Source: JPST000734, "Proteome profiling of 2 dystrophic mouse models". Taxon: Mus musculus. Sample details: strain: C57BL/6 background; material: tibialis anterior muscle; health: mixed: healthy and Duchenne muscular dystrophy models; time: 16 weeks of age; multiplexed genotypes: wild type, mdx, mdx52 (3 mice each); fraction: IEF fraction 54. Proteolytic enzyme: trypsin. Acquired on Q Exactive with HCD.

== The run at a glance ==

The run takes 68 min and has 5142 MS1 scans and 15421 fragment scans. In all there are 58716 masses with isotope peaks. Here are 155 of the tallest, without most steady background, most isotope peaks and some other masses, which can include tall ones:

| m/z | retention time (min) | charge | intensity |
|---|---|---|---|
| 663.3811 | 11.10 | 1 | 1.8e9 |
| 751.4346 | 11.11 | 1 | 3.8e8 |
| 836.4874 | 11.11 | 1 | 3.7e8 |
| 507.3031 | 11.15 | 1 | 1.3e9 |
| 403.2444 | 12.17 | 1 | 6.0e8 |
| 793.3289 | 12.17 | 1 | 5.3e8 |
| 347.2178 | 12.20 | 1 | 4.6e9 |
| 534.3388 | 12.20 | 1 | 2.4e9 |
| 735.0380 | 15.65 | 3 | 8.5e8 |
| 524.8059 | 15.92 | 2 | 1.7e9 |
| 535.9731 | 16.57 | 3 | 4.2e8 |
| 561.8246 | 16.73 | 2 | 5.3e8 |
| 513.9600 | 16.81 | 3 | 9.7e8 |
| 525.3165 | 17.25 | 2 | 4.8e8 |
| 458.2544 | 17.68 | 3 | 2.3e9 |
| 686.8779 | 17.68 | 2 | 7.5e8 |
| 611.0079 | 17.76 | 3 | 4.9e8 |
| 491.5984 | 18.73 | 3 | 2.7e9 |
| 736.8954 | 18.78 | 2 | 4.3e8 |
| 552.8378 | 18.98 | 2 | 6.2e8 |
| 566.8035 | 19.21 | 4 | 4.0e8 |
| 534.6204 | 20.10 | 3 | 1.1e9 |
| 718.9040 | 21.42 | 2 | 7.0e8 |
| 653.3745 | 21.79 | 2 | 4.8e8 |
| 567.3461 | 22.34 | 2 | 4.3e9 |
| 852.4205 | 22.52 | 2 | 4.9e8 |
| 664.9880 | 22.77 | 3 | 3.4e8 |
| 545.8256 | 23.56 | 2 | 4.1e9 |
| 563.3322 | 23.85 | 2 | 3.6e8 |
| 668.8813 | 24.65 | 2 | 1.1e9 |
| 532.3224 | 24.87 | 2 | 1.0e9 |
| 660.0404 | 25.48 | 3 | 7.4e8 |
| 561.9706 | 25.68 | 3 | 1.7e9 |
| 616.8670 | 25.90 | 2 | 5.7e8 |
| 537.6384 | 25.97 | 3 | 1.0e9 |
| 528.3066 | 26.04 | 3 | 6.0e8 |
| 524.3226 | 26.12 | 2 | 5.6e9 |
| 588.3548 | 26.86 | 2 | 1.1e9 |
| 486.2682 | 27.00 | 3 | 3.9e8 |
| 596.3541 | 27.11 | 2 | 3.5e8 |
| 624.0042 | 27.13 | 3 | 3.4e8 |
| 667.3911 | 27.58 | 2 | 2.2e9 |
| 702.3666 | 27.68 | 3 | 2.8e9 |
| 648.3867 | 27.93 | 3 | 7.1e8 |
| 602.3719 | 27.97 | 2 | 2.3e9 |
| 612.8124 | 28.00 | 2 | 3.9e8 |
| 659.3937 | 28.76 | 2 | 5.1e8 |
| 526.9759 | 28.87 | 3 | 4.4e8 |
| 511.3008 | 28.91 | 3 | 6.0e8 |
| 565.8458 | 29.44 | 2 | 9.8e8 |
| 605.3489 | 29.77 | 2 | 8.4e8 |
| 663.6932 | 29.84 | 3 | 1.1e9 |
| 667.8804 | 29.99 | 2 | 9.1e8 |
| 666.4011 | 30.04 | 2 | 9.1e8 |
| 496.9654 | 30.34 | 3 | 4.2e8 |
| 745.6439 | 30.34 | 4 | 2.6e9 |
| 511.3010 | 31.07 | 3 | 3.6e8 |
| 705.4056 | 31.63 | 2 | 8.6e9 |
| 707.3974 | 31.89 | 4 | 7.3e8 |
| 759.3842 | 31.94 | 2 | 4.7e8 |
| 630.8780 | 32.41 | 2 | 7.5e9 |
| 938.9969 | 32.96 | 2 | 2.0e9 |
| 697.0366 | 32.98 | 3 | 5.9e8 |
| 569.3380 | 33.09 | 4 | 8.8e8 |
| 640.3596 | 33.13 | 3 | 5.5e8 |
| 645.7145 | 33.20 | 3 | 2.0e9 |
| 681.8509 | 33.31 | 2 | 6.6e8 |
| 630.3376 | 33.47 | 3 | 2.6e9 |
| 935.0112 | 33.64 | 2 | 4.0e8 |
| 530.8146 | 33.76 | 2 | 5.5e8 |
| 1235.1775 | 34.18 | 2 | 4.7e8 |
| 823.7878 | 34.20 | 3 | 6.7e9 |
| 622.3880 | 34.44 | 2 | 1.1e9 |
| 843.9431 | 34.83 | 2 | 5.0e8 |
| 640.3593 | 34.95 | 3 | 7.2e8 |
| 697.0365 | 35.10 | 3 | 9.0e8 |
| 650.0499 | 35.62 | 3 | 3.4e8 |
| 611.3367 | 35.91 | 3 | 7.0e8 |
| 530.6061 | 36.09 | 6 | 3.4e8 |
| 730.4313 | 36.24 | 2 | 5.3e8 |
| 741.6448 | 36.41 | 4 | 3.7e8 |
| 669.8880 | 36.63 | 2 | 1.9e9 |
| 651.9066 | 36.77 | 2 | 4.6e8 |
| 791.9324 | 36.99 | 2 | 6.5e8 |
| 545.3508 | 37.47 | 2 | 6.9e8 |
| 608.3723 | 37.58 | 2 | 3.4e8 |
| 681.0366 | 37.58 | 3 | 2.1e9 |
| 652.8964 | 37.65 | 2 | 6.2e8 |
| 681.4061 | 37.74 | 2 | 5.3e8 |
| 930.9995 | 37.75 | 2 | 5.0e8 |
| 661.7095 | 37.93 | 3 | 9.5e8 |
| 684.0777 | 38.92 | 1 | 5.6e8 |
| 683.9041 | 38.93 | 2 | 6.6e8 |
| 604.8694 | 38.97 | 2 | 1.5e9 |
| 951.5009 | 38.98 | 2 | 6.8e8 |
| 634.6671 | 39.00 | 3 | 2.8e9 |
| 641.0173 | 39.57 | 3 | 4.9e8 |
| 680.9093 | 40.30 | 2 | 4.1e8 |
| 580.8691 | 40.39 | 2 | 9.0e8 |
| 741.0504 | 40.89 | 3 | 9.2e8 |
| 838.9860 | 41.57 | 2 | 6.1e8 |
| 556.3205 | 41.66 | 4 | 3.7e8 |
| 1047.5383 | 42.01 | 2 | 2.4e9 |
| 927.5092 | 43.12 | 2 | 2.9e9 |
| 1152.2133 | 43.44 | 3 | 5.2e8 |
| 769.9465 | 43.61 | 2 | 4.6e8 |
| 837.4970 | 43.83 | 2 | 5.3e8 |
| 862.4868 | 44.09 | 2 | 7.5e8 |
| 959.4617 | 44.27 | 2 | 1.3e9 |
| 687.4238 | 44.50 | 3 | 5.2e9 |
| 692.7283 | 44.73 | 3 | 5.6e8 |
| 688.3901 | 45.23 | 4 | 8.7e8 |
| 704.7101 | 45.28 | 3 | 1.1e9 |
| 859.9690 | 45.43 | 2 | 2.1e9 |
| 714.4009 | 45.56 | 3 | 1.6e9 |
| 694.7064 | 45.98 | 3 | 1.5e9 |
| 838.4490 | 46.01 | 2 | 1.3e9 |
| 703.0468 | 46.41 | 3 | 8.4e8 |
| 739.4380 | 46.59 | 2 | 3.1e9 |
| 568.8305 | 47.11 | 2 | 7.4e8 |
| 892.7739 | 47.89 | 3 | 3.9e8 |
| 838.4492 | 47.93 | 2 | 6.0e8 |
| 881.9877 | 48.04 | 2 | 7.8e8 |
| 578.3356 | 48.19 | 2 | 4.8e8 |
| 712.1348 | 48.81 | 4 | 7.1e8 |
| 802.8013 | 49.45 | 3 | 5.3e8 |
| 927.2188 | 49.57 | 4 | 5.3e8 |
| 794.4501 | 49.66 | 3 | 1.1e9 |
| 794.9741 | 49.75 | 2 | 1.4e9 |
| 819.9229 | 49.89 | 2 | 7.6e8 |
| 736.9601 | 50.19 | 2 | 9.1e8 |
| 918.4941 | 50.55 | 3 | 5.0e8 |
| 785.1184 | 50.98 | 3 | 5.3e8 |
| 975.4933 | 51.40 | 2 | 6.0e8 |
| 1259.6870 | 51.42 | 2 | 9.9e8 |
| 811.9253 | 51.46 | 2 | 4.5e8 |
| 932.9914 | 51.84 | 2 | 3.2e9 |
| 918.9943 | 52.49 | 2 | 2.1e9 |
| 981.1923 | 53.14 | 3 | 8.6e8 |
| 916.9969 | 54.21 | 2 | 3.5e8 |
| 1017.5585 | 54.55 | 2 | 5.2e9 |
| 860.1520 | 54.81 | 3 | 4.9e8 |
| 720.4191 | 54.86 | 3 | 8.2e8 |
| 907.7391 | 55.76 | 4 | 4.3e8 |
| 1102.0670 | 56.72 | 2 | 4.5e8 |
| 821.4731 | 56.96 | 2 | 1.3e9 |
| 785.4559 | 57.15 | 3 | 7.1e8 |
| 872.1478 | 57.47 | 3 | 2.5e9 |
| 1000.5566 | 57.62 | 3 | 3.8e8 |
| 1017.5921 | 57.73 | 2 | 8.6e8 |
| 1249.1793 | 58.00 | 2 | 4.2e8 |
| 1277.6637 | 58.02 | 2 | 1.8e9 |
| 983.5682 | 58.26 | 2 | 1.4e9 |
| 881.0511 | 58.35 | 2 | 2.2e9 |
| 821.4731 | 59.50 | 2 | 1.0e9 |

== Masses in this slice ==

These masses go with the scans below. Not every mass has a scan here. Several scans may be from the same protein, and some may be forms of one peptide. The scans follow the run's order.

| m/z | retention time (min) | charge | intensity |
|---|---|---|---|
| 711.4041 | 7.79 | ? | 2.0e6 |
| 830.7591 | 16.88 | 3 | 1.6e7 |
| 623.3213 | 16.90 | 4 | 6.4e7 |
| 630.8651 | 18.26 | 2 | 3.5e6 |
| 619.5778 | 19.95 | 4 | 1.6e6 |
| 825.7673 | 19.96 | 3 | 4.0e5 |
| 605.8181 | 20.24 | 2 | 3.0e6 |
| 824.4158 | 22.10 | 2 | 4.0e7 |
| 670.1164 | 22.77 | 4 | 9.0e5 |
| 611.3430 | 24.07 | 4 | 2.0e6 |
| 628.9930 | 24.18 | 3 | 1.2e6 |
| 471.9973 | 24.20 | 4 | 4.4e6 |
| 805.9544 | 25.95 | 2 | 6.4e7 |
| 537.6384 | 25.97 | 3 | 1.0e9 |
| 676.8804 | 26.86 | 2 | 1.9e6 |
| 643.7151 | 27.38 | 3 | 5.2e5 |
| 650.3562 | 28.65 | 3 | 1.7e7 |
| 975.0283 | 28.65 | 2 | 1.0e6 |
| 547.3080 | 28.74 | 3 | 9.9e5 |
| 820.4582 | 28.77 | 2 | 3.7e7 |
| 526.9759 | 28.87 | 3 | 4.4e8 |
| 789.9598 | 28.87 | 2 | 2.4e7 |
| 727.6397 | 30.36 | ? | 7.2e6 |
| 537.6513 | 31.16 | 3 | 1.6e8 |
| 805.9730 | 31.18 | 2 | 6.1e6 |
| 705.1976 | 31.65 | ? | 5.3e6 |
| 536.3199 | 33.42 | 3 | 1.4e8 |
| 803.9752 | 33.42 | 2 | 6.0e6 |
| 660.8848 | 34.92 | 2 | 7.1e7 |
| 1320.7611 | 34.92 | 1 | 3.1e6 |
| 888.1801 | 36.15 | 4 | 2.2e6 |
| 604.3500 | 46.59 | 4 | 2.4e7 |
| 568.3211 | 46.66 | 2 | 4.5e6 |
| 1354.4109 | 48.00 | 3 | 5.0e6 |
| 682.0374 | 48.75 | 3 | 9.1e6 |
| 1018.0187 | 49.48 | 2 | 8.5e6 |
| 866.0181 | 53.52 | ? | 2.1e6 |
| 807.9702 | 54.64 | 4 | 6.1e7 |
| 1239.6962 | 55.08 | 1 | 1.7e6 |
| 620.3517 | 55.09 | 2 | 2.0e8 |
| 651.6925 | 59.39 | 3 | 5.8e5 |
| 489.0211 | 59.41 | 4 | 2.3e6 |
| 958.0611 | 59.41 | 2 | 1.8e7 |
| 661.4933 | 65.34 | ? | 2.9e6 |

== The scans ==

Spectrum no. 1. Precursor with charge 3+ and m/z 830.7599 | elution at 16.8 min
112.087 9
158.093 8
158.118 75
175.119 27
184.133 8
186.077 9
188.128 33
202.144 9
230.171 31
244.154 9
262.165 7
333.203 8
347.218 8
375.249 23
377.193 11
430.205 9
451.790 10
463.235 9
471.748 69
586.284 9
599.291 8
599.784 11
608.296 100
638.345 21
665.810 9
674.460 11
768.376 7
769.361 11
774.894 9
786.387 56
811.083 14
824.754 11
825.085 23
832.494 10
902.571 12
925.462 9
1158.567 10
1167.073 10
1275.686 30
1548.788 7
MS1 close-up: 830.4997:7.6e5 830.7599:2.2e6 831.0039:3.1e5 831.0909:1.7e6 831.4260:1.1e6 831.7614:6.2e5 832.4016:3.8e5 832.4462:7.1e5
Interpretation: [+229.1629]-SK[+229.1629]VEEEDTGDRPGASGAGNR - strong
Protein: EH domain binding protein 1-like 1 (Ehbp1l1, E9QP49)
Peak assignments:
175.119  y1
786.387  y9
471.748  y10 2+
608.296  y13 2+
665.810  y14 2+
674.460  b2
902.571  b4
451.790  b4 2+
1275.686  b7
638.345  b7 2+
1548.788  b10
774.894  b10 2+
158.093  y1-NH3
768.376  y9-H2O
769.361  y9-NH3
925.462  y10-NH3
463.235  y10-NH3 2+
599.291  y13-H2O 2+
599.784  y13-NH3 2+
824.754  parent-H2O 3+
825.085  parent-NH3 3+
430.205  int. TGDR
112.087  imm R-NH3
230.171  cleaved tag

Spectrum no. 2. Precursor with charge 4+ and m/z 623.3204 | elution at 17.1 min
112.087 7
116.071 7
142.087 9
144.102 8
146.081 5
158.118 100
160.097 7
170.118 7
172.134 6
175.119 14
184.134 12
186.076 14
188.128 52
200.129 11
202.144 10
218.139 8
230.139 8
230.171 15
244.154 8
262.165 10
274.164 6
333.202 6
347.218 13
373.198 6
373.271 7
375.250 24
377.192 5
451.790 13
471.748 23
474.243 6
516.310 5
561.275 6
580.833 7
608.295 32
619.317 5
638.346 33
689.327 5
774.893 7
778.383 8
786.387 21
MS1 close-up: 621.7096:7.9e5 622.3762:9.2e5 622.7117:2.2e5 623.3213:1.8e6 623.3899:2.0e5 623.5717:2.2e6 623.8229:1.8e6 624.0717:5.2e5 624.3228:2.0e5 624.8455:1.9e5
The same neutral mass as scan 1, at another charge and at about the same time. Recurring here: that scan's b4 2+, b7 2+, b10 2+, y1, y9, y10 2+ and y13 2+.
Interpretation: [+229.1629]-SK[+229.1629]VEEEDTGDRPGASGAGNR - very strong
Protein: EH domain binding protein 1-like 1 (Ehbp1l1, E9QP49)
Peak assignments:
175.119  y1
474.243  y5
561.275  y6
689.327  y8
786.387  y9
471.748  y10 2+
608.295  y13 2+
451.790  b4 2+
516.310  b5 2+
580.833  b6 2+
638.346  b7 2+
774.893  b10 2+
112.087  imm R-NH3
230.171  cleaved tag

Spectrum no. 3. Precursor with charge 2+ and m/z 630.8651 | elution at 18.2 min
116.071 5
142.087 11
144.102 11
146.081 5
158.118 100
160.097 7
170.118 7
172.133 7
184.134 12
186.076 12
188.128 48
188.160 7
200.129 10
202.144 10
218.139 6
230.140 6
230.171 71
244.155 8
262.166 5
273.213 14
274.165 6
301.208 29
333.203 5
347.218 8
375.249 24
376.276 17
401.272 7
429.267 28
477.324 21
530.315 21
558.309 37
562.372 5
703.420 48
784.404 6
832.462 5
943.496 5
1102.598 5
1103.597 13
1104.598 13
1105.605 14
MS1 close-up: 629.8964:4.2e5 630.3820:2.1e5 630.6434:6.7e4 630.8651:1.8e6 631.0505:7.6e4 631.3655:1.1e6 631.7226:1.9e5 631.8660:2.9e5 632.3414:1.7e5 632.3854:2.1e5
Interpretation: [+229.1629]-AQEPETK[+229.1629] - very strong
Protein: EH domain binding protein 1-like 1 (Ehbp1l1, E9QP49)
Peak assignments:
376.276  y1
477.324  y2
703.420  y4
832.462  y5
301.208  b1
429.267  b2
558.309  b3
784.404  b5
943.496  y6-NH3
273.213  a1
401.272  a2
530.315  a3
230.171  cleaved tag

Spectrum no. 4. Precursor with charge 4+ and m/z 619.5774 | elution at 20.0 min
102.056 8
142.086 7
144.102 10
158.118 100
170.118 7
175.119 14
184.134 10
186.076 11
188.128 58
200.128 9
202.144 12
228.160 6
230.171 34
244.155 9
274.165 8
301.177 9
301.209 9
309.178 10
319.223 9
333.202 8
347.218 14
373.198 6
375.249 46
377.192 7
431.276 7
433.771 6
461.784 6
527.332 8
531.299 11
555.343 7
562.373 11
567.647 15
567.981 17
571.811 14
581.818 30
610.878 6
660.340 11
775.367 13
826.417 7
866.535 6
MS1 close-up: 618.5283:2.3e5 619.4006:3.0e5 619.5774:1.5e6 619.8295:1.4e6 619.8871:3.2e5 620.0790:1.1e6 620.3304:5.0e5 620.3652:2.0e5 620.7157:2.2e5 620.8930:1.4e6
Interpretation: [+229.1629]-ATEEDGSEQK[+229.1629]VPEATNRR - strong
Protein: Antithrombin-III (Serpinc1, P32261)
Peak assignments:
175.119  y1
309.178  y5 2+
567.647  y13 3+
301.209  b1
531.299  b3
660.340  b4
775.367  b5
826.417  y7-NH3
102.056  imm E
230.171  cleaved tag
567.981  y13 3+ 13C

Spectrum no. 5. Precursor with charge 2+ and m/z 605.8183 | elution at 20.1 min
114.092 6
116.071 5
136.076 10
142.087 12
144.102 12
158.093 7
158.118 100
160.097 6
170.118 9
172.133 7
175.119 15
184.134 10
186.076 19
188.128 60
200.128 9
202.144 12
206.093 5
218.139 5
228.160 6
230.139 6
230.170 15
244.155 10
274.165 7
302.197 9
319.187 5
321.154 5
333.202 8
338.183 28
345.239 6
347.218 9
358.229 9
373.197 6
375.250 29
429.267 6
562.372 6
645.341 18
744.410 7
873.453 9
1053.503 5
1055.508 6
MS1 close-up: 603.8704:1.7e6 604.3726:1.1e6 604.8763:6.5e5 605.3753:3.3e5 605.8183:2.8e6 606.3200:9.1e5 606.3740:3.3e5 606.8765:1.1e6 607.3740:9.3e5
Interpretation: [+229.1629]-QASEVEYR - very strong
Protein: Nebulin (Neb, A0A571BF58)
Peak assignments:
175.119  y1
338.183  y2
358.229  b1
429.267  b2
645.341  b4
744.410  b5
873.453  b6
158.093  y1-NH3
321.154  y2-NH3
136.076  imm Y
230.170  cleaved tag

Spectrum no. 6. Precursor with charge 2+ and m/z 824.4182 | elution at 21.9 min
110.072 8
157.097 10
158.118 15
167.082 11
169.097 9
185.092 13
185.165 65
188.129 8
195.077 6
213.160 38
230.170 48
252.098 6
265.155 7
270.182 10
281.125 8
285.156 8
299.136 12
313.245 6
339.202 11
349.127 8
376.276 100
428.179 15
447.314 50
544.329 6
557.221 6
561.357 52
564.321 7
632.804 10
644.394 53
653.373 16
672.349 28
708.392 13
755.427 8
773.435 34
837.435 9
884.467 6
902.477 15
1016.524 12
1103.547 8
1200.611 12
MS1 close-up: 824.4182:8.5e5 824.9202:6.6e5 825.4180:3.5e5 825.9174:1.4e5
Interpretation: VLGNPSNEEM[+15.9949]NAK[+229.1629] - very strong
Protein: Myosin light chain 1/3, skeletal muscle isoform (Myl1, P05977)
Peak assignments:
376.276  y1
447.314  y2
561.357  y3
708.392  y4
837.435  y5
632.804  y9 2+
213.160  b2
270.182  b3
544.329  y3-NH3
644.394  y4-CH4SO
773.435  y5-CH4SO
902.477  y6-CH4SO
1016.524  y7-CH4SO
1200.611  y9-CH4SO
185.165  a2
157.097  int. PS-CO
167.082  int. PS-H2O
185.092  int. PS
281.125  int. NPS-H2O
285.156  int. LGN
299.136  int. NPS
428.179  int. PSNE
557.221  int. PSNEE
230.170  cleaved tag

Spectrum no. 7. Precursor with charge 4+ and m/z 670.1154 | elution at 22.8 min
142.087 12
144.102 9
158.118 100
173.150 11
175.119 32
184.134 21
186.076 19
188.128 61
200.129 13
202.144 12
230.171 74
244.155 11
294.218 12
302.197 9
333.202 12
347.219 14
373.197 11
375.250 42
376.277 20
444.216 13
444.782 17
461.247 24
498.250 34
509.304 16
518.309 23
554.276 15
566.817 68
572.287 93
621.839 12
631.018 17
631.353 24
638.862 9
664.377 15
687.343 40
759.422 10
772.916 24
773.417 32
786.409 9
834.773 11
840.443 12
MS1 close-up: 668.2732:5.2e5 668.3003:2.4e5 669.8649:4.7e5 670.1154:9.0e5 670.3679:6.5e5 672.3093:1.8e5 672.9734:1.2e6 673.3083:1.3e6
Interpretation: [+229.1629]-K[+229.1629]ATEEDGSEQK[+229.1629]VPEATNR at M+1 - strong
Protein: Antithrombin-III (Serpinc1, P32261)
Peak assignments:
175.119  y1
461.247  y4
687.343  y6
786.409  y7
772.916  y12 2+
294.218  b1 2+
444.782  b4 2+
509.304  b5 2+
566.817  b6 2+
631.018  b11 3+
444.216  y4-NH3
230.171  cleaved tag
631.353  b11 3+ 13C
773.417  y12 2+ 13C

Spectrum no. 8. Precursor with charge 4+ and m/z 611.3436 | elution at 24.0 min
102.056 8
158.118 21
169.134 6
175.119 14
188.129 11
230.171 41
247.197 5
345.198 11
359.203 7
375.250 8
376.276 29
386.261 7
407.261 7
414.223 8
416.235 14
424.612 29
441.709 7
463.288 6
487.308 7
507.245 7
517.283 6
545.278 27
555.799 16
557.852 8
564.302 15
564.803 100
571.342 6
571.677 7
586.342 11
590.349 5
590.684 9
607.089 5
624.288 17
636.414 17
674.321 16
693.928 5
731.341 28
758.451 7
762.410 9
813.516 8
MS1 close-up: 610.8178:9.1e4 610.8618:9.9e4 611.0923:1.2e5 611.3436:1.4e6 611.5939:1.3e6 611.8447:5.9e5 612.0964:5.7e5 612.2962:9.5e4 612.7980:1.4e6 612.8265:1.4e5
Interpretation: [+229.1629]-DAEEGPVEDTK[+229.1629]PK[+229.1629]PSR - very strong
Protein: Troponin T, cardiac muscle (Tnnt2, P50752)
Peak assignments:
175.119  y1
359.203  y3
813.516  y5
407.261  y5 2+
636.414  y7 2+
424.612  y7 3+
693.928  y8 2+
758.451  y9 2+
571.342  y11 3+
590.349  y12 3+
345.198  b1
416.235  b2
545.278  b3
674.321  b4
731.341  b5
517.283  a3
607.089  parent-NH3 4+
102.056  imm E
230.171  cleaved tag
571.677  y11 3+ 13C
590.684  y12 3+ 13C

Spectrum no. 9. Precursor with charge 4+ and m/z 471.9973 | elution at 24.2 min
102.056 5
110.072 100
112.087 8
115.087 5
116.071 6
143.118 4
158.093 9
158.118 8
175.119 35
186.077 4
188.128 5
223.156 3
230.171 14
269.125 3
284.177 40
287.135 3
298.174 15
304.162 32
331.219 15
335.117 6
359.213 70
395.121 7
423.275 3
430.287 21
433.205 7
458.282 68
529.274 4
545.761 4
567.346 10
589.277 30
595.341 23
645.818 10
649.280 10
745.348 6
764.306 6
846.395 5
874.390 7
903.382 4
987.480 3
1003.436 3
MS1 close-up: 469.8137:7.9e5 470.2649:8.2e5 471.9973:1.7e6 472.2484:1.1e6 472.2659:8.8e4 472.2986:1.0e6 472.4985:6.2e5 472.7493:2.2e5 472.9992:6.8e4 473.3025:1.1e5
Interpretation: [+229.1629]-Q[+0.9840]VHISGIRDSEEER - very strong
Protein: Myomesin-1 (Myom1, Q62234)
Peak assignments:
175.119  y1
304.162  y2
433.205  y3
649.280  y5
764.306  y6
545.761  y9 2+
589.277  y10 2+
645.818  y11 2+
359.213  b1
458.282  b2
595.341  b3
298.174  b3 2+
158.093  y1-NH3
287.135  y2-NH3
903.382  y7-NH3
331.219  a1
430.287  a2
567.346  a3
102.056  imm E
110.072  imm H
112.087  imm R-NH3
230.171  cleaved tag

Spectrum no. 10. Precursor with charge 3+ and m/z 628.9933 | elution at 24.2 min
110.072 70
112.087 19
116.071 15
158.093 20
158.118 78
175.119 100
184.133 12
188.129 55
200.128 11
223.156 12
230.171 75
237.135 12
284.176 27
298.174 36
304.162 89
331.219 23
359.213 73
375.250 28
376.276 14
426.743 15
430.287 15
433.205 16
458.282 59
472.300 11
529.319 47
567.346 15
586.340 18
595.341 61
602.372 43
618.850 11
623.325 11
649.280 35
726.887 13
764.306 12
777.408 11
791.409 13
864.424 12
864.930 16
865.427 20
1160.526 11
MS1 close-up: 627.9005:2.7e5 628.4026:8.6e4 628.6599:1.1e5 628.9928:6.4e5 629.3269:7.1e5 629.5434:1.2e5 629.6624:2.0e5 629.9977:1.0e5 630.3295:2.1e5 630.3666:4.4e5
Same neutral mass as scan 9, at another charge and at about the same time. The peaks in common include that scan's b2, b3, b3 2+, y1, y2, y3, y5 and y6.
Interpretation: [+229.1629]-Q[+0.9840]VHISGIRDSEEER - very strong
Protein: Myomesin-1 (Myom1, Q62234)
Peak assignments:
175.119  y1
304.162  y2
433.205  y3
649.280  y5
764.306  y6
359.213  b1
458.282  b2
595.341  b3
298.174  b3 2+
426.743  b6 2+
618.850  b9 2+
726.887  b11 2+
791.409  b12 2+
158.093  y1-NH3
1160.526  y10-NH3
331.219  a1
430.287  a2
567.346  a3
237.135  int. VH
110.072  imm H
112.087  imm R-NH3
230.171  cleaved tag

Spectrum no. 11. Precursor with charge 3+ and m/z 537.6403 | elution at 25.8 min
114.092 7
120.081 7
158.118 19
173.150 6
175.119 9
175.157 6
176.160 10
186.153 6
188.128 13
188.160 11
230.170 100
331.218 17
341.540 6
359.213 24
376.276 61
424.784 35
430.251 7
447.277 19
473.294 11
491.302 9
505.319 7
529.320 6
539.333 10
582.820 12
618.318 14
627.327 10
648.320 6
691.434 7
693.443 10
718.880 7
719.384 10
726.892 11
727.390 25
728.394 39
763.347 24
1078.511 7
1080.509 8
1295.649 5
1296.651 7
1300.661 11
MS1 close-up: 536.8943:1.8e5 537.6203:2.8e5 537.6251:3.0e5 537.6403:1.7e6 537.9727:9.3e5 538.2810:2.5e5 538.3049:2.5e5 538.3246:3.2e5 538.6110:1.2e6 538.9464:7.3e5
Interpretation: [+229.1629]-EAW[+31.9898]DK[+229.1629]DK[+229.1629] - strong
Protein: Nebulin (Neb, A0A571BF58)
Peak assignments:
376.276  y1
491.302  y2
424.784  y3 2+
359.213  b1
430.251  b2
648.320  b3
763.347  b4
618.318  b6 2+
473.294  y2-H2O
582.820  y5-NH3 2+
331.218  a1
230.170  cleaved tag

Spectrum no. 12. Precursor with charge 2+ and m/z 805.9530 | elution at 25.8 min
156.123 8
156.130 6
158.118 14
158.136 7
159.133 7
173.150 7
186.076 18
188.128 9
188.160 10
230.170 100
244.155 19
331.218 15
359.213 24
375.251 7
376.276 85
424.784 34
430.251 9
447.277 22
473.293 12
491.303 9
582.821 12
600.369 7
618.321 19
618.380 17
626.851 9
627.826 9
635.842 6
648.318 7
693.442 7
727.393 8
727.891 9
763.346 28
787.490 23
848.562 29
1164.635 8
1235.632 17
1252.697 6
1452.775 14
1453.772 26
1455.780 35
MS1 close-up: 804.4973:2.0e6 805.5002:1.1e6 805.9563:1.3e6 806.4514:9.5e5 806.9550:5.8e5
The same neutral mass as scan 11, in a different charge state and at about the same time. The peaks in common include scan 11's b1, b2, b3, b4, b6 2+, y1 and y2.
Interpretation: [+229.1629]-EAW[+31.9898]DK[+229.1629]DK[+229.1629] - strong
Protein: Nebulin (Neb, A0A571BF58)
Peak assignments:
376.276  y1
491.303  y2
848.562  y3
1252.697  y6
626.851  y6 2+
359.213  b1
430.251  b2
648.318  b3
763.346  b4
1235.632  b6
618.321  b6 2+
473.293  y2-H2O
1164.635  y5-NH3
582.821  y5-NH3 2+
331.218  a1
230.170  cleaved tag

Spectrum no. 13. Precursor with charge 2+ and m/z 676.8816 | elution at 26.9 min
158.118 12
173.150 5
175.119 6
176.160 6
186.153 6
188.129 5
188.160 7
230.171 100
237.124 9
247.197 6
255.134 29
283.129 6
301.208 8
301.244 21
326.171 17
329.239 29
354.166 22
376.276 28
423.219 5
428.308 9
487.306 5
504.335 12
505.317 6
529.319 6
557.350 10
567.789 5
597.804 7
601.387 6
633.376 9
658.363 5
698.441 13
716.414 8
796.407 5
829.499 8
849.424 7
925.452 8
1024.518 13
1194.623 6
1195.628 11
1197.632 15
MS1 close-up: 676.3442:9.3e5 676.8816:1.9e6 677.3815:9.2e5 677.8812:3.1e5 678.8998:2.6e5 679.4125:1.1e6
Interpretation: [+229.1629]-VVEM[+31.9898]EQK[+229.1629] - strong
Protein: Nebulin (Neb, A0A571BF58)
Peak assignments:
376.276  y1
504.335  y2
633.376  y3
796.407  y4
925.452  y5
1024.518  y6
329.239  b1
428.308  b2
557.350  b3
849.424  b5
487.306  y2-NH3
301.244  a1
230.171  cleaved tag

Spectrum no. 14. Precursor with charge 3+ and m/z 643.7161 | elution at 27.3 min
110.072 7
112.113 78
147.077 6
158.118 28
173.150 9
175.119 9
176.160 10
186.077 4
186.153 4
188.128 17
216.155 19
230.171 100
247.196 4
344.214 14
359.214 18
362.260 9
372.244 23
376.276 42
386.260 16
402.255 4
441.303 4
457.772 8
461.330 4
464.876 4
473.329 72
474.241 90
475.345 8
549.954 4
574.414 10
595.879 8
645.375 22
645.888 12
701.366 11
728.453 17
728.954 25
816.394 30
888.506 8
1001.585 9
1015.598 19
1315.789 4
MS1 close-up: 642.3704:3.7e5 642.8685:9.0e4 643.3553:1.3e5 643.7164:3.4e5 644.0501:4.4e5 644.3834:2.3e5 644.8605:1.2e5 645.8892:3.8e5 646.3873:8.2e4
Interpretation: [+229.1629]-EDPK[+229.1629]PSQDVVK[+229.1629] - moderate
Peak assignments:
376.276  y1
475.345  y2
574.414  y3
1001.585  y7
728.453  y9 2+
359.214  b1
474.241  b2
230.171  cleaved tag
728.954  y9 2+ 13C

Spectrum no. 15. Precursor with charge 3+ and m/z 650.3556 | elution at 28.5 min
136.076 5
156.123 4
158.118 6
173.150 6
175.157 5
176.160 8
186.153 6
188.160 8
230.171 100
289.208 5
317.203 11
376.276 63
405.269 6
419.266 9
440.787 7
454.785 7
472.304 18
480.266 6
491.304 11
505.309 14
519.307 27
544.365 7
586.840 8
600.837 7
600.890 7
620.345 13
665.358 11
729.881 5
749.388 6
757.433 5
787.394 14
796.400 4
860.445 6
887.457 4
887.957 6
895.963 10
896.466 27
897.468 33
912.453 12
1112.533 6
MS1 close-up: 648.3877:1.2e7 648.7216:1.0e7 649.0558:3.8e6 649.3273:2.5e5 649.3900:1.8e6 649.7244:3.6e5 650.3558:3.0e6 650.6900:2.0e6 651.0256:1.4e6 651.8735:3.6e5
Interpretation: [+229.1629]-SYK[+229.1629]AEYEEDK[+229.1629] - very strong
Protein: Nebulin (Neb, A0A571BF58)
Peak assignments:
376.276  y1
491.304  y2
620.345  y3
749.388  y4
912.453  y5
1112.533  y7
317.203  b1
480.266  b2
419.266  b3 2+
454.785  b4 2+
519.307  b5 2+
600.837  b6 2+
665.358  b7 2+
729.881  b8 2+
787.394  b9 2+
289.208  a1
136.076  imm Y
230.171  cleaved tag

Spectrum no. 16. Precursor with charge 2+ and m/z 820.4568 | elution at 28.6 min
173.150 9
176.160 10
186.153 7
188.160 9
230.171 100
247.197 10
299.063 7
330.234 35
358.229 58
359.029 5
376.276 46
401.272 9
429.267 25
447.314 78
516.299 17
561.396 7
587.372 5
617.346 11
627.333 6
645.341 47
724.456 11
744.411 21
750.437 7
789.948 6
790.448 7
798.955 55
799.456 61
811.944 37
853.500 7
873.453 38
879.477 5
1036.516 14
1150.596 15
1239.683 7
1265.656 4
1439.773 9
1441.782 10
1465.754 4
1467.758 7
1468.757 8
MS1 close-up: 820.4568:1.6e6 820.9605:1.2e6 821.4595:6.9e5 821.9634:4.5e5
Compared with scan 5, the neutral mass is about 429.28 Da heavier. Recurring here: scan 5's b1, b2, b4, b5 and b6.
Interpretation: [+229.1629]-QASEVEYR[+0.9840]AK[+229.1629] - strong
Protein: Nebulin (Neb, A0A571BF58)
Peak assignments:
376.276  y1
447.314  y2
358.229  b1
429.267  b2
516.299  b3
645.341  b4
744.411  b5
873.453  b6
1036.516  b7
587.372  y3-NH3
750.437  y4-NH3
879.477  y5-NH3
1265.656  y9-NH3
627.333  b4-H2O
330.234  a1
401.272  a2
617.346  a4
811.944  parent-NH3 2+
230.171  cleaved tag

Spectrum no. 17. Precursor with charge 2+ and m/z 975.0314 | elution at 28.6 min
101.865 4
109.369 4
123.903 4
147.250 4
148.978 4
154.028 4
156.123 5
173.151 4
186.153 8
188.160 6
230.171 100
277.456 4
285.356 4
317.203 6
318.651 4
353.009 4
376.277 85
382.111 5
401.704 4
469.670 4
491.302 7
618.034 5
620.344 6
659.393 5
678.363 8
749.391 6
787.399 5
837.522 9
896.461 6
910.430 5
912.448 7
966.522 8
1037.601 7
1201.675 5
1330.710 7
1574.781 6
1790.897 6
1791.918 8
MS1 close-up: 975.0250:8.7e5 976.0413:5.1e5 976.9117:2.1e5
Same neutral mass as scan 15, in a different charge state and at about the same time. Recurring here: that scan's b1, b9 2+, y1, y2, y3, y4 and y5.
Interpretation: [+229.1629]-SYK[+229.1629]AEYEEDK[+229.1629] - very strong
Protein: Nebulin (Neb, A0A571BF58)
Peak assignments:
376.277  y1
491.302  y2
620.344  y3
749.391  y4
912.448  y5
317.203  b1
837.522  b3
1037.601  b5
787.399  b9 2+
966.522  parent-NH3 2+
230.171  cleaved tag

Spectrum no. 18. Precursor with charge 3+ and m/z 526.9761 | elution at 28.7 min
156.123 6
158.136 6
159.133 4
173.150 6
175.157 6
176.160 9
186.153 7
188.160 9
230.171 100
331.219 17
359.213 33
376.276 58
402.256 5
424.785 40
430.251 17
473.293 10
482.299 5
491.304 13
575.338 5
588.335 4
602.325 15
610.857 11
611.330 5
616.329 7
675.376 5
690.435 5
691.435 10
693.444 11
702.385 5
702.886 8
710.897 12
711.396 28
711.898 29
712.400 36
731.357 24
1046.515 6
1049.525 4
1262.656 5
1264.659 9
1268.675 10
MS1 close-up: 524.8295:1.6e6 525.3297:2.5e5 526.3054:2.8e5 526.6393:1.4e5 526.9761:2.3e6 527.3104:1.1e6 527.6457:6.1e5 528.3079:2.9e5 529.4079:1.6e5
Relative to scan 12, this peptide measures about 31.98 Da lighter. The peaks in common include scan 12's b1, b2, y1 and y2. Shifted by that mass, divided by the ion's charge: that scan's b3 to 616.329, b4 to 731.357, b6 2+ to 602.325, y6 2+ to 610.857.
Interpretation: [+229.1629]-EAWDK[+229.1629]DK[+229.1629] - very strong
Protein: Nebulin (Neb, A0A571BF58)
Peak assignments:
376.276  y1
491.304  y2
424.785  y3 2+
482.299  y4 2+
575.338  y5 2+
610.857  y6 2+
359.213  b1
430.251  b2
616.329  b3
731.357  b4
602.325  b6 2+
473.293  y2-H2O
331.219  a1
402.256  a2
588.335  a3
230.171  cleaved tag

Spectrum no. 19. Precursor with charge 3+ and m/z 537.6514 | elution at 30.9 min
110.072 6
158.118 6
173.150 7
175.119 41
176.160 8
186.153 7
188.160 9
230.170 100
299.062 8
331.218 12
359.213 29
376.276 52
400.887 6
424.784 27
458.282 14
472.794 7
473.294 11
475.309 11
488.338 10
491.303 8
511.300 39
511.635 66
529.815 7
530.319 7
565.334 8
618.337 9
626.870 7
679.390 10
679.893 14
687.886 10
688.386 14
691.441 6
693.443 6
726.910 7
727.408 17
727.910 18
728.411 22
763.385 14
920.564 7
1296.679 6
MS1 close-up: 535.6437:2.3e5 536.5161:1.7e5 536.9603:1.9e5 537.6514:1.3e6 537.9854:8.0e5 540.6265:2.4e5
Interpretation: [+229.1629]-EVW[+3.9949]DK[+229.1629]DK[+229.1629] - strong
Protein: Nebulin (Neb, A0A571BF58)
Peak assignments:
376.276  y1
491.303  y2
424.784  y3 2+
626.870  y6 2+
359.213  b1
458.282  b2
763.385  b4
618.337  b6 2+
473.294  y2-H2O
331.218  a1
230.170  cleaved tag

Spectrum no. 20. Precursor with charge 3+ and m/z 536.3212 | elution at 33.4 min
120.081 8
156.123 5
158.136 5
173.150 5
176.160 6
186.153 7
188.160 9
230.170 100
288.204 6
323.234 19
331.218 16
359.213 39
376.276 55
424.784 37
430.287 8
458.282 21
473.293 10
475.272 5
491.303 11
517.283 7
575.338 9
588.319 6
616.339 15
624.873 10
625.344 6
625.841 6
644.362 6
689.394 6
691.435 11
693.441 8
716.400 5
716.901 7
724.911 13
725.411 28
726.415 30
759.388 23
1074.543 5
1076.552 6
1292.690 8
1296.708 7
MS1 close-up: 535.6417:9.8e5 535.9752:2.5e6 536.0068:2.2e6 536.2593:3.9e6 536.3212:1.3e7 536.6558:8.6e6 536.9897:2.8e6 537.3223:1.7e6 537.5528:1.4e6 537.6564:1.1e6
Against scan 19, the neutral mass is about 3.99 Da lighter. Shared peaks include that scan's b1, b2, y1, y2 and y3 2+. Shifted by that mass, divided by the ion's charge: that scan's b4 to 759.388, b6 2+ to 616.339, y6 2+ to 624.873.
Interpretation: [+229.1629]-EVWDK[+229.1629]DK[+229.1629] - very strong
Protein: Nebulin (Neb, A0A571BF58)
Peak assignments:
376.276  y1
491.303  y2
424.784  y3 2+
575.338  y5 2+
624.873  y6 2+
359.213  b1
458.282  b2
644.362  b3
759.388  b4
616.339  b6 2+
473.293  y2-H2O
331.218  a1
430.287  a2
588.319  int. DK[+229.1629]D
230.170  cleaved tag

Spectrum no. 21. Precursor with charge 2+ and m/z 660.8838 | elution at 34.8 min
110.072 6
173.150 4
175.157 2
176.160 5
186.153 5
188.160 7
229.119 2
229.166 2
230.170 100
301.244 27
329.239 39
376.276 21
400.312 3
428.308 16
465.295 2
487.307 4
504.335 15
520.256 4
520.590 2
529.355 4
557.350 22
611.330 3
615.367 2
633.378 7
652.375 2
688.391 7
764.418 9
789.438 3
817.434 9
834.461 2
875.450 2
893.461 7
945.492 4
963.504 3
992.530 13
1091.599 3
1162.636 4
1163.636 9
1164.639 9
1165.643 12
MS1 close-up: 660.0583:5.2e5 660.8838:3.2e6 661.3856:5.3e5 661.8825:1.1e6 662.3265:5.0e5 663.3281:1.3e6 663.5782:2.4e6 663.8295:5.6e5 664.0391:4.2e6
Compared with scan 13, this peptide measures about 32.00 Da lighter. The peaks in common include scan 13's b1, b2, b3, y1, y2 and y3. Moved by the same mass: that scan's b5 to 817.434, y4 to 764.418, y5 to 893.461, y6 to 992.530.
Interpretation: [+229.1629]-VVEMEQK[+229.1629] - very strong
Protein: Nebulin (Neb, A0A571BF58)
Peak assignments:
376.276  y1
504.335  y2
633.378  y3
764.418  y4
893.461  y5
992.530  y6
329.239  b1
428.308  b2
557.350  b3
688.391  b4
817.434  b5
945.492  b6
487.307  y2-NH3
615.367  y3-H2O
875.450  y5-H2O
301.244  a1
400.312  a2
529.355  a3
789.438  a5
652.375  parent-NH3 2+
229.119  int. VE
230.170  cleaved tag

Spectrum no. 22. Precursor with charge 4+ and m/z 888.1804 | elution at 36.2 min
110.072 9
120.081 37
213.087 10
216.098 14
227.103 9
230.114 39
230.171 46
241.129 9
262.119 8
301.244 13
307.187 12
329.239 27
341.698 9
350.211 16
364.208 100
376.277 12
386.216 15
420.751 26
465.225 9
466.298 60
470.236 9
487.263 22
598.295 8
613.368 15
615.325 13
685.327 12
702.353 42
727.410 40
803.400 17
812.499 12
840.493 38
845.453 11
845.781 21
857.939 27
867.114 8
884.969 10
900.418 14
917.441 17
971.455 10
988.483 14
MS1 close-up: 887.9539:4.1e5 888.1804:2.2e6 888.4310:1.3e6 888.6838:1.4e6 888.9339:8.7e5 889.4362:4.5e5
Interpretation: [+229.1629]-VHFNLPEDDK[+229.1629]DM[+15.9949]EASSGSGAANTSQTRPN - very strong
Protein: Myopalladin (Mypn, Q5DTJ9)
Peak assignments:
230.114  y2
386.216  y3
487.263  y4
615.325  y5
702.353  y6
803.400  y7
917.441  y8
988.483  y9
329.239  b1
466.298  b2
613.368  b3
307.187  b3 2+
727.410  b4
364.208  b4 2+
840.493  b5
420.751  b5 2+
884.969  b11 2+
213.087  y2-NH3
470.236  y4-NH3
598.295  y5-NH3
685.327  y6-NH3
900.418  y8-NH3
971.455  y9-NH3
301.244  a1
812.499  a5
216.098  int. NT
227.103  int. PE
262.119  int. FN
110.072  imm H
120.081  imm F
230.171  cleaved tag

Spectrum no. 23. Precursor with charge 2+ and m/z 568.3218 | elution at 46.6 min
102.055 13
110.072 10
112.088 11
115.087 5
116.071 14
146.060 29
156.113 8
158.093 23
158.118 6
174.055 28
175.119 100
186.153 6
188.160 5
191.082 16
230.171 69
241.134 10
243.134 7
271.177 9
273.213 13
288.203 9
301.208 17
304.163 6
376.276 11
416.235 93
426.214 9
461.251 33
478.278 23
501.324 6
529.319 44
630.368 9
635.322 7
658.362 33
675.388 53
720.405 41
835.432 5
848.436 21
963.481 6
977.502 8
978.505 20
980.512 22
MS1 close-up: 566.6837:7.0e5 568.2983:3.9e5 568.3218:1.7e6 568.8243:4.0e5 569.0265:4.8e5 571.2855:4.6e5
Interpretation: [+229.1629]-ADLEW[+3.9949]LR - strong
Protein: Nebulin (Neb, A0A571BF58)
Peak assignments:
175.119  y1
288.203  y2
478.278  y3
304.163  y4 2+
720.405  y5
835.432  y6
301.208  b1
416.235  b2
529.319  b3
658.362  b4
848.436  b5
158.093  y1-NH3
271.177  y2-NH3
461.251  y3-NH3
273.213  a1
501.324  a3
630.368  a4
243.134  int. LE
102.055  imm E
112.088  imm R-NH3
230.171  cleaved tag

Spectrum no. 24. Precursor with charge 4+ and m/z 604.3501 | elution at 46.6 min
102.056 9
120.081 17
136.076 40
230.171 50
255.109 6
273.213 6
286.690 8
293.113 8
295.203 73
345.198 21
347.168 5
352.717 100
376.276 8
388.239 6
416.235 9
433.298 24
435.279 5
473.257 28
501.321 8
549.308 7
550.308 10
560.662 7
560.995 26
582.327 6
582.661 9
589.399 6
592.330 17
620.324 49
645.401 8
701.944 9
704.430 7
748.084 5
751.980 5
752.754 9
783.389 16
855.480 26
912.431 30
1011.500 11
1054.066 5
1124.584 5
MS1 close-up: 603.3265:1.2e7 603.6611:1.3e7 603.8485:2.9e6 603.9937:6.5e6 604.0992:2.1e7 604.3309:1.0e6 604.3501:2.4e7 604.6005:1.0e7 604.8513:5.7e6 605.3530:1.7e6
Interpretation: [+229.1629]-DAGFYEVILK[+229.1629]DDRGK[+229.1629] at M+1 - very strong
Protein: Myomesin-1 (Myom1, Q62234)
Peak assignments:
376.276  y1
433.298  y2
589.399  y3
295.203  y3 2+
704.430  y4
352.717  y4 2+
645.401  y7 2+
701.944  y8 2+
501.321  y9 3+
345.198  b1
416.235  b2
473.257  b3
620.324  b4
783.389  b5
912.431  b6
1011.500  b7
1124.584  b8
855.480  b11 2+
286.690  y3-NH3 2+
388.239  a2
592.330  a4
293.113  int. YE
102.056  imm E
120.081  imm F
136.076  imm Y
230.171  cleaved tag

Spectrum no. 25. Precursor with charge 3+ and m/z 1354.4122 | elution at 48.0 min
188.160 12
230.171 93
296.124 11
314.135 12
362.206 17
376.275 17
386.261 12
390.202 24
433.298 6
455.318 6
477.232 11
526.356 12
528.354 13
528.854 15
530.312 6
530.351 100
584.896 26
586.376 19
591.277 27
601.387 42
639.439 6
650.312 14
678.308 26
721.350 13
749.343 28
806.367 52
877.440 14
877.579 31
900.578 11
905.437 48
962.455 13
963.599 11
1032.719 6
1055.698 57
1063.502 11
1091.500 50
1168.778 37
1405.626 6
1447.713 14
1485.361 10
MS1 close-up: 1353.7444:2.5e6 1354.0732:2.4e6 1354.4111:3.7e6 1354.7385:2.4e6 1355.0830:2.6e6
Interpretation: [+229.1629]-C[+57.0215]SNSAGVGEPSETTEVTVVGDK[+229.1629]LDIPK[+229.1629]APGK[+229.1629] at M+2 - very strong
Protein: Myomesin-1 (Myom1, Q62234)
Peak assignments:
376.275  y1
433.298  y2
530.351  y3
601.387  y4
1055.698  y6
528.354  y6 2+
1168.778  y7
584.896  y7 2+
877.579  y10 2+
963.599  y12 2+
390.202  b1
477.232  b2
591.277  b3
678.308  b4
749.343  b5
806.367  b6
905.437  b7
962.455  b8
1091.500  b9
362.206  a1
650.312  a4
721.350  a5
877.440  a7
1063.502  a9
296.124  int. EPS-H2O
314.135  int. EPS
455.318  int. PK[+229.1629]
526.356  int. PK[+229.1629]A
530.312  int. GDK[+229.1629]
586.376  int. DK[+229.1629]L
639.439  int. IPK[+229.1629]A
230.171  cleaved tag
528.854  y6 2+ 13C

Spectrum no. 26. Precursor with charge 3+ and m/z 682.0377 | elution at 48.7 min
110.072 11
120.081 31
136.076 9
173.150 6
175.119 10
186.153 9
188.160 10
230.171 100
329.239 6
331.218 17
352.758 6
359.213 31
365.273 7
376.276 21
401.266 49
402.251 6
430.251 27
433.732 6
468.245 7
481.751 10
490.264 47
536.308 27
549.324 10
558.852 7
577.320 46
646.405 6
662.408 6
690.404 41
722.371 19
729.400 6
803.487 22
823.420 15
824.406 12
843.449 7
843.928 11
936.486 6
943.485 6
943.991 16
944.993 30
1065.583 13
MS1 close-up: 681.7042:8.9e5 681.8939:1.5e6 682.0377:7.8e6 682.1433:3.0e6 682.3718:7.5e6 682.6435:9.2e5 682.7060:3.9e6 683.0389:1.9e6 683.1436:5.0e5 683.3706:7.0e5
Interpretation: [+229.1629]-EAFLLFDRTGEC[+57.0215]K[+229.1629] - very strong
Protein: Myosin light chain 1/3, skeletal muscle isoform (Myl1, P05977)
Peak assignments:
376.276  y1
536.308  y2
722.371  y4
823.420  y5
490.264  y6 2+
843.449  y12 2+
359.213  b1
430.251  b2
577.320  b3
690.404  b4
803.487  b5
1065.583  b7
481.751  y6-NH3 2+
331.218  a1
402.251  a2
549.324  a3
662.408  a4
120.081  imm F
230.171  cleaved tag

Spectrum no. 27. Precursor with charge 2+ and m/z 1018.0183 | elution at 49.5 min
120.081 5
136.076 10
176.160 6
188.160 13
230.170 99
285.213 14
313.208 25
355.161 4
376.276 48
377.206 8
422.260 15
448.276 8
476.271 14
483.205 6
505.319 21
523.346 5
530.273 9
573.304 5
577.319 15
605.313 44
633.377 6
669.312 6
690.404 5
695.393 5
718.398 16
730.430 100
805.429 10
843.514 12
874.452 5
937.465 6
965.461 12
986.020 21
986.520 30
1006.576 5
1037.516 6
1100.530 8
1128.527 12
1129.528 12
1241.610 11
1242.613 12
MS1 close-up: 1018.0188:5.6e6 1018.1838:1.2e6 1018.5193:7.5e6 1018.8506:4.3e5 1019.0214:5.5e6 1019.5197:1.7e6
Interpretation: [+229.1629]-M[+15.9949]YELSC[+57.0215]YLPQEK[+229.1629] - very strong
Protein: Myoferlin (Myof, Q69ZN7)
Peak assignments:
376.276  y1
505.319  y2
633.377  y3
730.430  y4
843.514  y5
1006.576  y6
377.206  b1
669.312  b3
476.271  b2-CH4SO
605.313  b3-CH4SO
718.398  b4-CH4SO
805.429  b5-CH4SO
965.461  b6-CH4SO
1128.527  b7-CH4SO
1241.610  b8-CH4SO
986.020  parent-CH4SO 2+
355.161  int. PQE
136.076  imm Y
230.170  cleaved tag
986.520  parent-CH4SO 2+ 13C
1129.528  b7-CH4SO 13C
1242.613  b8-CH4SO 13C

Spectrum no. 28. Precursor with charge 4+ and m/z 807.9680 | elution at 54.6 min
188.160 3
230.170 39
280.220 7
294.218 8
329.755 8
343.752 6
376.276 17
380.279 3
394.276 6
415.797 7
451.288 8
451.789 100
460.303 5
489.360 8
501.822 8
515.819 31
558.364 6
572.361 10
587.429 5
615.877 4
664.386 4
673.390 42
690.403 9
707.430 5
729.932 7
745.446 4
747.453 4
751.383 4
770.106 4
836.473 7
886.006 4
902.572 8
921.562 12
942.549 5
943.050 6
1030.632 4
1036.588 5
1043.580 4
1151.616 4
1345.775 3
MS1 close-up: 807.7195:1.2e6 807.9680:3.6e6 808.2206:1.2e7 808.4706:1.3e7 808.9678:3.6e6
Interpretation: [+229.1629]-K[+229.1629]VTDQISDIVYK[+229.1629]DDLTW[+31.9898]LK[+229.1629] - strong
Protein: Nebulin (Neb, A0A571BF58)
Peak assignments:
376.276  y1
489.360  y2
707.430  y3
921.562  y5
1036.588  y6
1151.616  y7
836.473  y9 2+
886.006  y10 2+
942.549  y11 2+
1043.580  y13 2+
587.429  b1
294.218  b1 2+
343.752  b2 2+
394.276  b3 2+
902.572  b4
451.789  b4 2+
1030.632  b5
515.819  b5 2+
572.361  b6 2+
615.877  b7 2+
1345.775  b8
673.390  b8 2+
729.932  b9 2+
770.106  b14 3+
690.403  y3-NH3
664.386  b8-H2O 2+
751.383  int. YK[+229.1629]DD
230.170  cleaved tag
943.050  y11 2+ 13C

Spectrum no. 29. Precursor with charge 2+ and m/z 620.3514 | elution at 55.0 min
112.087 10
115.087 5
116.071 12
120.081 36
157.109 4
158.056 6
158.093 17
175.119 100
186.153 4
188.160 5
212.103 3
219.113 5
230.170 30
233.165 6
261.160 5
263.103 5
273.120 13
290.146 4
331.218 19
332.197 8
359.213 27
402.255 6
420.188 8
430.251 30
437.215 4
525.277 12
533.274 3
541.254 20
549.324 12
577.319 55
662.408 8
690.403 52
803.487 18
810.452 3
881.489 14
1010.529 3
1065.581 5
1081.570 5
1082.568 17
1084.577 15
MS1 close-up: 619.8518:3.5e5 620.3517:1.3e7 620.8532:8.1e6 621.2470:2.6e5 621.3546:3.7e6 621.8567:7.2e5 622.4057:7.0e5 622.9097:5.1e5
Compared with scan 26, the neutral mass is about 804.40 Da lighter. Recurring here: scan 26's b1, b2, b3, b4, b5 and b7.
Interpretation: [+229.1629]-EAFLLFDR - very strong
Protein: Myosin light chain 1/3, skeletal muscle isoform (Myl1, P05977) (or a close relative)
Peak assignments:
175.119  y1
290.146  y2
437.215  y3
332.197  y5 2+
810.452  y6
881.489  y7
359.213  b1
430.251  b2
577.319  b3
690.403  b4
803.487  b5
1065.581  b7
157.109  y1-H2O
158.093  y1-NH3
273.120  y2-NH3
420.188  y3-NH3
533.274  y4-NH3
331.218  a1
402.255  a2
549.324  a3
662.408  a4
219.113  int. AF
233.165  int. FL-CO
261.160  int. FL
263.103  int. FD
112.087  imm R-NH3
120.081  imm F
230.170  cleaved tag

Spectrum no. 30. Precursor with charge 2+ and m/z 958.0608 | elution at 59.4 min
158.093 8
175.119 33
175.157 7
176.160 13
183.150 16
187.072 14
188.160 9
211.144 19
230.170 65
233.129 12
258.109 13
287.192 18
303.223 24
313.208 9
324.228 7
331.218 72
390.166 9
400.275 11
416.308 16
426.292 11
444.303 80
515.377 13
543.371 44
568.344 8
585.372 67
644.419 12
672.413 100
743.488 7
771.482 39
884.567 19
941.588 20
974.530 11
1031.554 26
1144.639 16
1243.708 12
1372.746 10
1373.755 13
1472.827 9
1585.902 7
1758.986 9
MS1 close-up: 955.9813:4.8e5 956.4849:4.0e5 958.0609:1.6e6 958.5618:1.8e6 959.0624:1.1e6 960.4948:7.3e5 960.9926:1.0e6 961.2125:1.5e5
Interpretation: [+229.1629]-TLVEVLGPYEPLLSR - very strong
Protein: Reticulophagy regulator 3 (Retreg3, Q9CQV4)
Peak assignments:
175.119  y1
585.372  y5
974.530  y8
1031.554  y9
1144.639  y10
1243.708  y11
1372.746  y12
331.218  b1
444.303  b2
543.371  b3
672.413  b4
771.482  b5
884.567  b6
941.588  b7
158.093  y1-NH3
568.344  y5-NH3
426.292  b2-H2O
303.223  a1
416.308  a2
515.377  a3
644.419  a4
743.488  a5
183.150  int. PL-CO
211.144  int. PL
324.228  int. PLL
390.166  int. PYE
230.170  cleaved tag
1373.755  y12 13C

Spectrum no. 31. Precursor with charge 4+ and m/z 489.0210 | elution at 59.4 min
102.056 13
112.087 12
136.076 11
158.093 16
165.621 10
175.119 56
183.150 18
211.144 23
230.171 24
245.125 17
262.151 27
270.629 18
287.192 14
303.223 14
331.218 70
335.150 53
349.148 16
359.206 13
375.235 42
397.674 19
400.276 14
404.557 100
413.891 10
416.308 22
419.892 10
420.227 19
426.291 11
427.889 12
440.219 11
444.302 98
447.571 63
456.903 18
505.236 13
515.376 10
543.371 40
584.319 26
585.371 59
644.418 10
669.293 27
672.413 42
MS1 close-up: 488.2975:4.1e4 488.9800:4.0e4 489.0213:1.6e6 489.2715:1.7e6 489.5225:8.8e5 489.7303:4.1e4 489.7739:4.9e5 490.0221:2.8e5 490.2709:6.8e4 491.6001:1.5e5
Against scan 30, this peptide measures about 37.95 Da heavier. Shared peaks include that scan's b1, b2, b3, b4, y1 and y5.
Interpretation: [+229.1629]-TLVEVLGPYEPLLSR with a calcium ion in place of two protons (+37.947 Da) (unlocalised) - strong
Protein: Reticulophagy regulator 3 (Retreg3, Q9CQV4)
Peak assignments:
175.119  y1
262.151  y2
375.235  y3
585.371  y5
331.218  b1
444.302  b2
543.371  b3
672.413  b4
158.093  y1-NH3
245.125  y2-NH3
426.291  b2-H2O
303.223  a1
416.308  a2
515.376  a3
644.418  a4
183.150  int. PL-CO
211.144  int. PL
102.056  imm E
112.087  imm R-NH3
136.076  imm Y
230.171  cleaved tag

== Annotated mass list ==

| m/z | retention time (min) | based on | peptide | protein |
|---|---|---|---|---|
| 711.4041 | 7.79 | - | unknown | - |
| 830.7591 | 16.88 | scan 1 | [+229.1629]-SK[+229.1629]VEEEDTGDRPGASGAGNR | Ehbp1l1 |
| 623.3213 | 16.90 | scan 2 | [+229.1629]-SK[+229.1629]VEEEDTGDRPGASGAGNR | Ehbp1l1 |
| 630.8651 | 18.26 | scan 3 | [+229.1629]-AQEPETK[+229.1629] | Ehbp1l1 |
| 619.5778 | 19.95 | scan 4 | [+229.1629]-ATEEDGSEQK[+229.1629]VPEATNRR | Serpinc1 |
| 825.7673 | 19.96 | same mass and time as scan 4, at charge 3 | [+229.1629]-ATEEDGSEQK[+229.1629]VPEATNRR | Serpinc1 |
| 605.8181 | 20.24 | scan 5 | [+229.1629]-QASEVEYR | Neb |
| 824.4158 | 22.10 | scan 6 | VLGNPSNEEM[+15.9949]NAK[+229.1629] | Myl1 |
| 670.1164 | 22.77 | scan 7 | [+229.1629]-K[+229.1629]ATEEDGSEQK[+229.1629]VPEATNR at M+1 | Serpinc1 |
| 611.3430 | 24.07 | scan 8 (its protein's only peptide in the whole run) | [+229.1629]-DAEEGPVEDTK[+229.1629]PK[+229.1629]PSR | Tnnt2 (rests on one peptide) |
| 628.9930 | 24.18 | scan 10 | [+229.1629]-Q[+0.9840]VHISGIRDSEEER | Myom1 |
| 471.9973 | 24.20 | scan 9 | [+229.1629]-Q[+0.9840]VHISGIRDSEEER | Myom1 |
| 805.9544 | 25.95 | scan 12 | [+229.1629]-EAW[+31.9898]DK[+229.1629]DK[+229.1629] | Neb |
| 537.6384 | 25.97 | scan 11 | [+229.1629]-EAW[+31.9898]DK[+229.1629]DK[+229.1629] | Neb |
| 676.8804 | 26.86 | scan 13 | [+229.1629]-VVEM[+31.9898]EQK[+229.1629] | Neb |
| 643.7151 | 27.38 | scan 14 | [+229.1629]-EDPK[+229.1629]PSQDVVK[+229.1629] (uncertain) | - |
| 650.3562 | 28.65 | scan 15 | [+229.1629]-SYK[+229.1629]AEYEEDK[+229.1629] | Neb |
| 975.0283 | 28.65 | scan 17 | [+229.1629]-SYK[+229.1629]AEYEEDK[+229.1629] | Neb |
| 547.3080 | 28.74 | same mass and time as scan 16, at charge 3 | [+229.1629]-QASEVEYR[+0.9840]AK[+229.1629] | Neb |
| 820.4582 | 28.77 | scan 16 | [+229.1629]-QASEVEYR[+0.9840]AK[+229.1629] | Neb |
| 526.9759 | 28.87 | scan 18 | [+229.1629]-EAWDK[+229.1629]DK[+229.1629] | Neb |
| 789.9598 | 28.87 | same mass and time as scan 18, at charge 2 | [+229.1629]-EAWDK[+229.1629]DK[+229.1629] | Neb |
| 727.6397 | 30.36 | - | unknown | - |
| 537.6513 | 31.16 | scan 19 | [+229.1629]-EVW[+3.9949]DK[+229.1629]DK[+229.1629] | Neb |
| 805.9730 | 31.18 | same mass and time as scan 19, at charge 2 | [+229.1629]-EVW[+3.9949]DK[+229.1629]DK[+229.1629] | Neb |
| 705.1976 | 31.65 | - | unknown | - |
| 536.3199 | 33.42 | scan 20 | [+229.1629]-EVWDK[+229.1629]DK[+229.1629] | Neb |
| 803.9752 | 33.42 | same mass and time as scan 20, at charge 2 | [+229.1629]-EVWDK[+229.1629]DK[+229.1629] | Neb |
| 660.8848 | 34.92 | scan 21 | [+229.1629]-VVEMEQK[+229.1629] | Neb |
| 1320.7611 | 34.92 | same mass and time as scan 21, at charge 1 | [+229.1629]-VVEMEQK[+229.1629] | Neb |
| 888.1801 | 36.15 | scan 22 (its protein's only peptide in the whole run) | [+229.1629]-VHFNLPEDDK[+229.1629]DM[+15.9949]EASSGSGAANTSQTRPN | Mypn (rests on one peptide) |
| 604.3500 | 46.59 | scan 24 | [+229.1629]-DAGFYEVILK[+229.1629]DDRGK[+229.1629] at M+1 | Myom1 |
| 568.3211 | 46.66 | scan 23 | [+229.1629]-ADLEW[+3.9949]LR | Neb |
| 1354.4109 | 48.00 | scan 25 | [+229.1629]-C[+57.0215]SNSAGVGEPSETTEVTVVGDK[+229.1629]LDIPK[+229.1629]APGK[+229.1629] at M+2 | Myom1 |
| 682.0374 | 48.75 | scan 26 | [+229.1629]-EAFLLFDRTGEC[+57.0215]K[+229.1629] | Myl1 |
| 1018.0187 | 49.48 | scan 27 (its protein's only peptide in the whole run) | [+229.1629]-M[+15.9949]YELSC[+57.0215]YLPQEK[+229.1629] | Myof (rests on one peptide) |
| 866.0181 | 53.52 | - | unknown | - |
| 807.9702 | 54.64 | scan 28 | [+229.1629]-K[+229.1629]VTDQISDIVYK[+229.1629]DDLTW[+31.9898]LK[+229.1629] | Neb |
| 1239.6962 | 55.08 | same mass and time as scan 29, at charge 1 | [+229.1629]-EAFLLFDR | Myl1 (or a close relative) |
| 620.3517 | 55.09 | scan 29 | [+229.1629]-EAFLLFDR | Myl1 (or a close relative) |
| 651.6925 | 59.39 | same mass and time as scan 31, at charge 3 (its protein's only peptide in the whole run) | [+229.1629]-TLVEVLGPYEPLLSR with a calcium ion in place of two protons (+37.947 Da); the site is not settled | Retreg3 (rests on one peptide) |
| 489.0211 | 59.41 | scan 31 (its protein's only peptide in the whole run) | [+229.1629]-TLVEVLGPYEPLLSR, carrying a calcium ion in place of two protons (+37.947 Da) at an undetermined site | Retreg3 (rests on one peptide) |
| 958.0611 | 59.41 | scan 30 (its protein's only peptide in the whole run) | [+229.1629]-TLVEVLGPYEPLLSR | Retreg3 (rests on one peptide) |
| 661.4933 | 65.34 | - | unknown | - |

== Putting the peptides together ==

- Scans 1, 2 and 3: 2 peptides of EH domain binding protein 1-like 1 (Ehbp1l1, E9QP49). These scans cover residues 376-395 and 1104-1110 of its 1718 residues.
- Scans 4 and 7: 2 peptides of Antithrombin-III (Serpinc1, P32261). These scans cover residues 62-80 of its 465 residues.
- Scans 5, 11, 12, 13, 15, 16, 17, 18, 19, 20, 21, 23 and 28: 8 peptides of Nebulin (Neb, A0A571BF58). These scans cover residues 699-708, 2477-2483, 3867-3873, 4664-4670, 5558-5576, 6513-6522 and 7332-7338 of its 7523 residues.
- Scans 6, 26 and 29: 3 peptides of Myosin light chain 1/3, skeletal muscle isoform (Myl1, P05977). These scans cover residues 51-63 and 88-100 of its 188 residues. 1 of the peptides could also come from a close relative.
- Scans 9, 10, 24 and 25: 3 peptides of Myomesin-1 (Myom1, Q62234). These scans cover residues 156-169, 694-724 and 1404-1418 of its 1667 residues.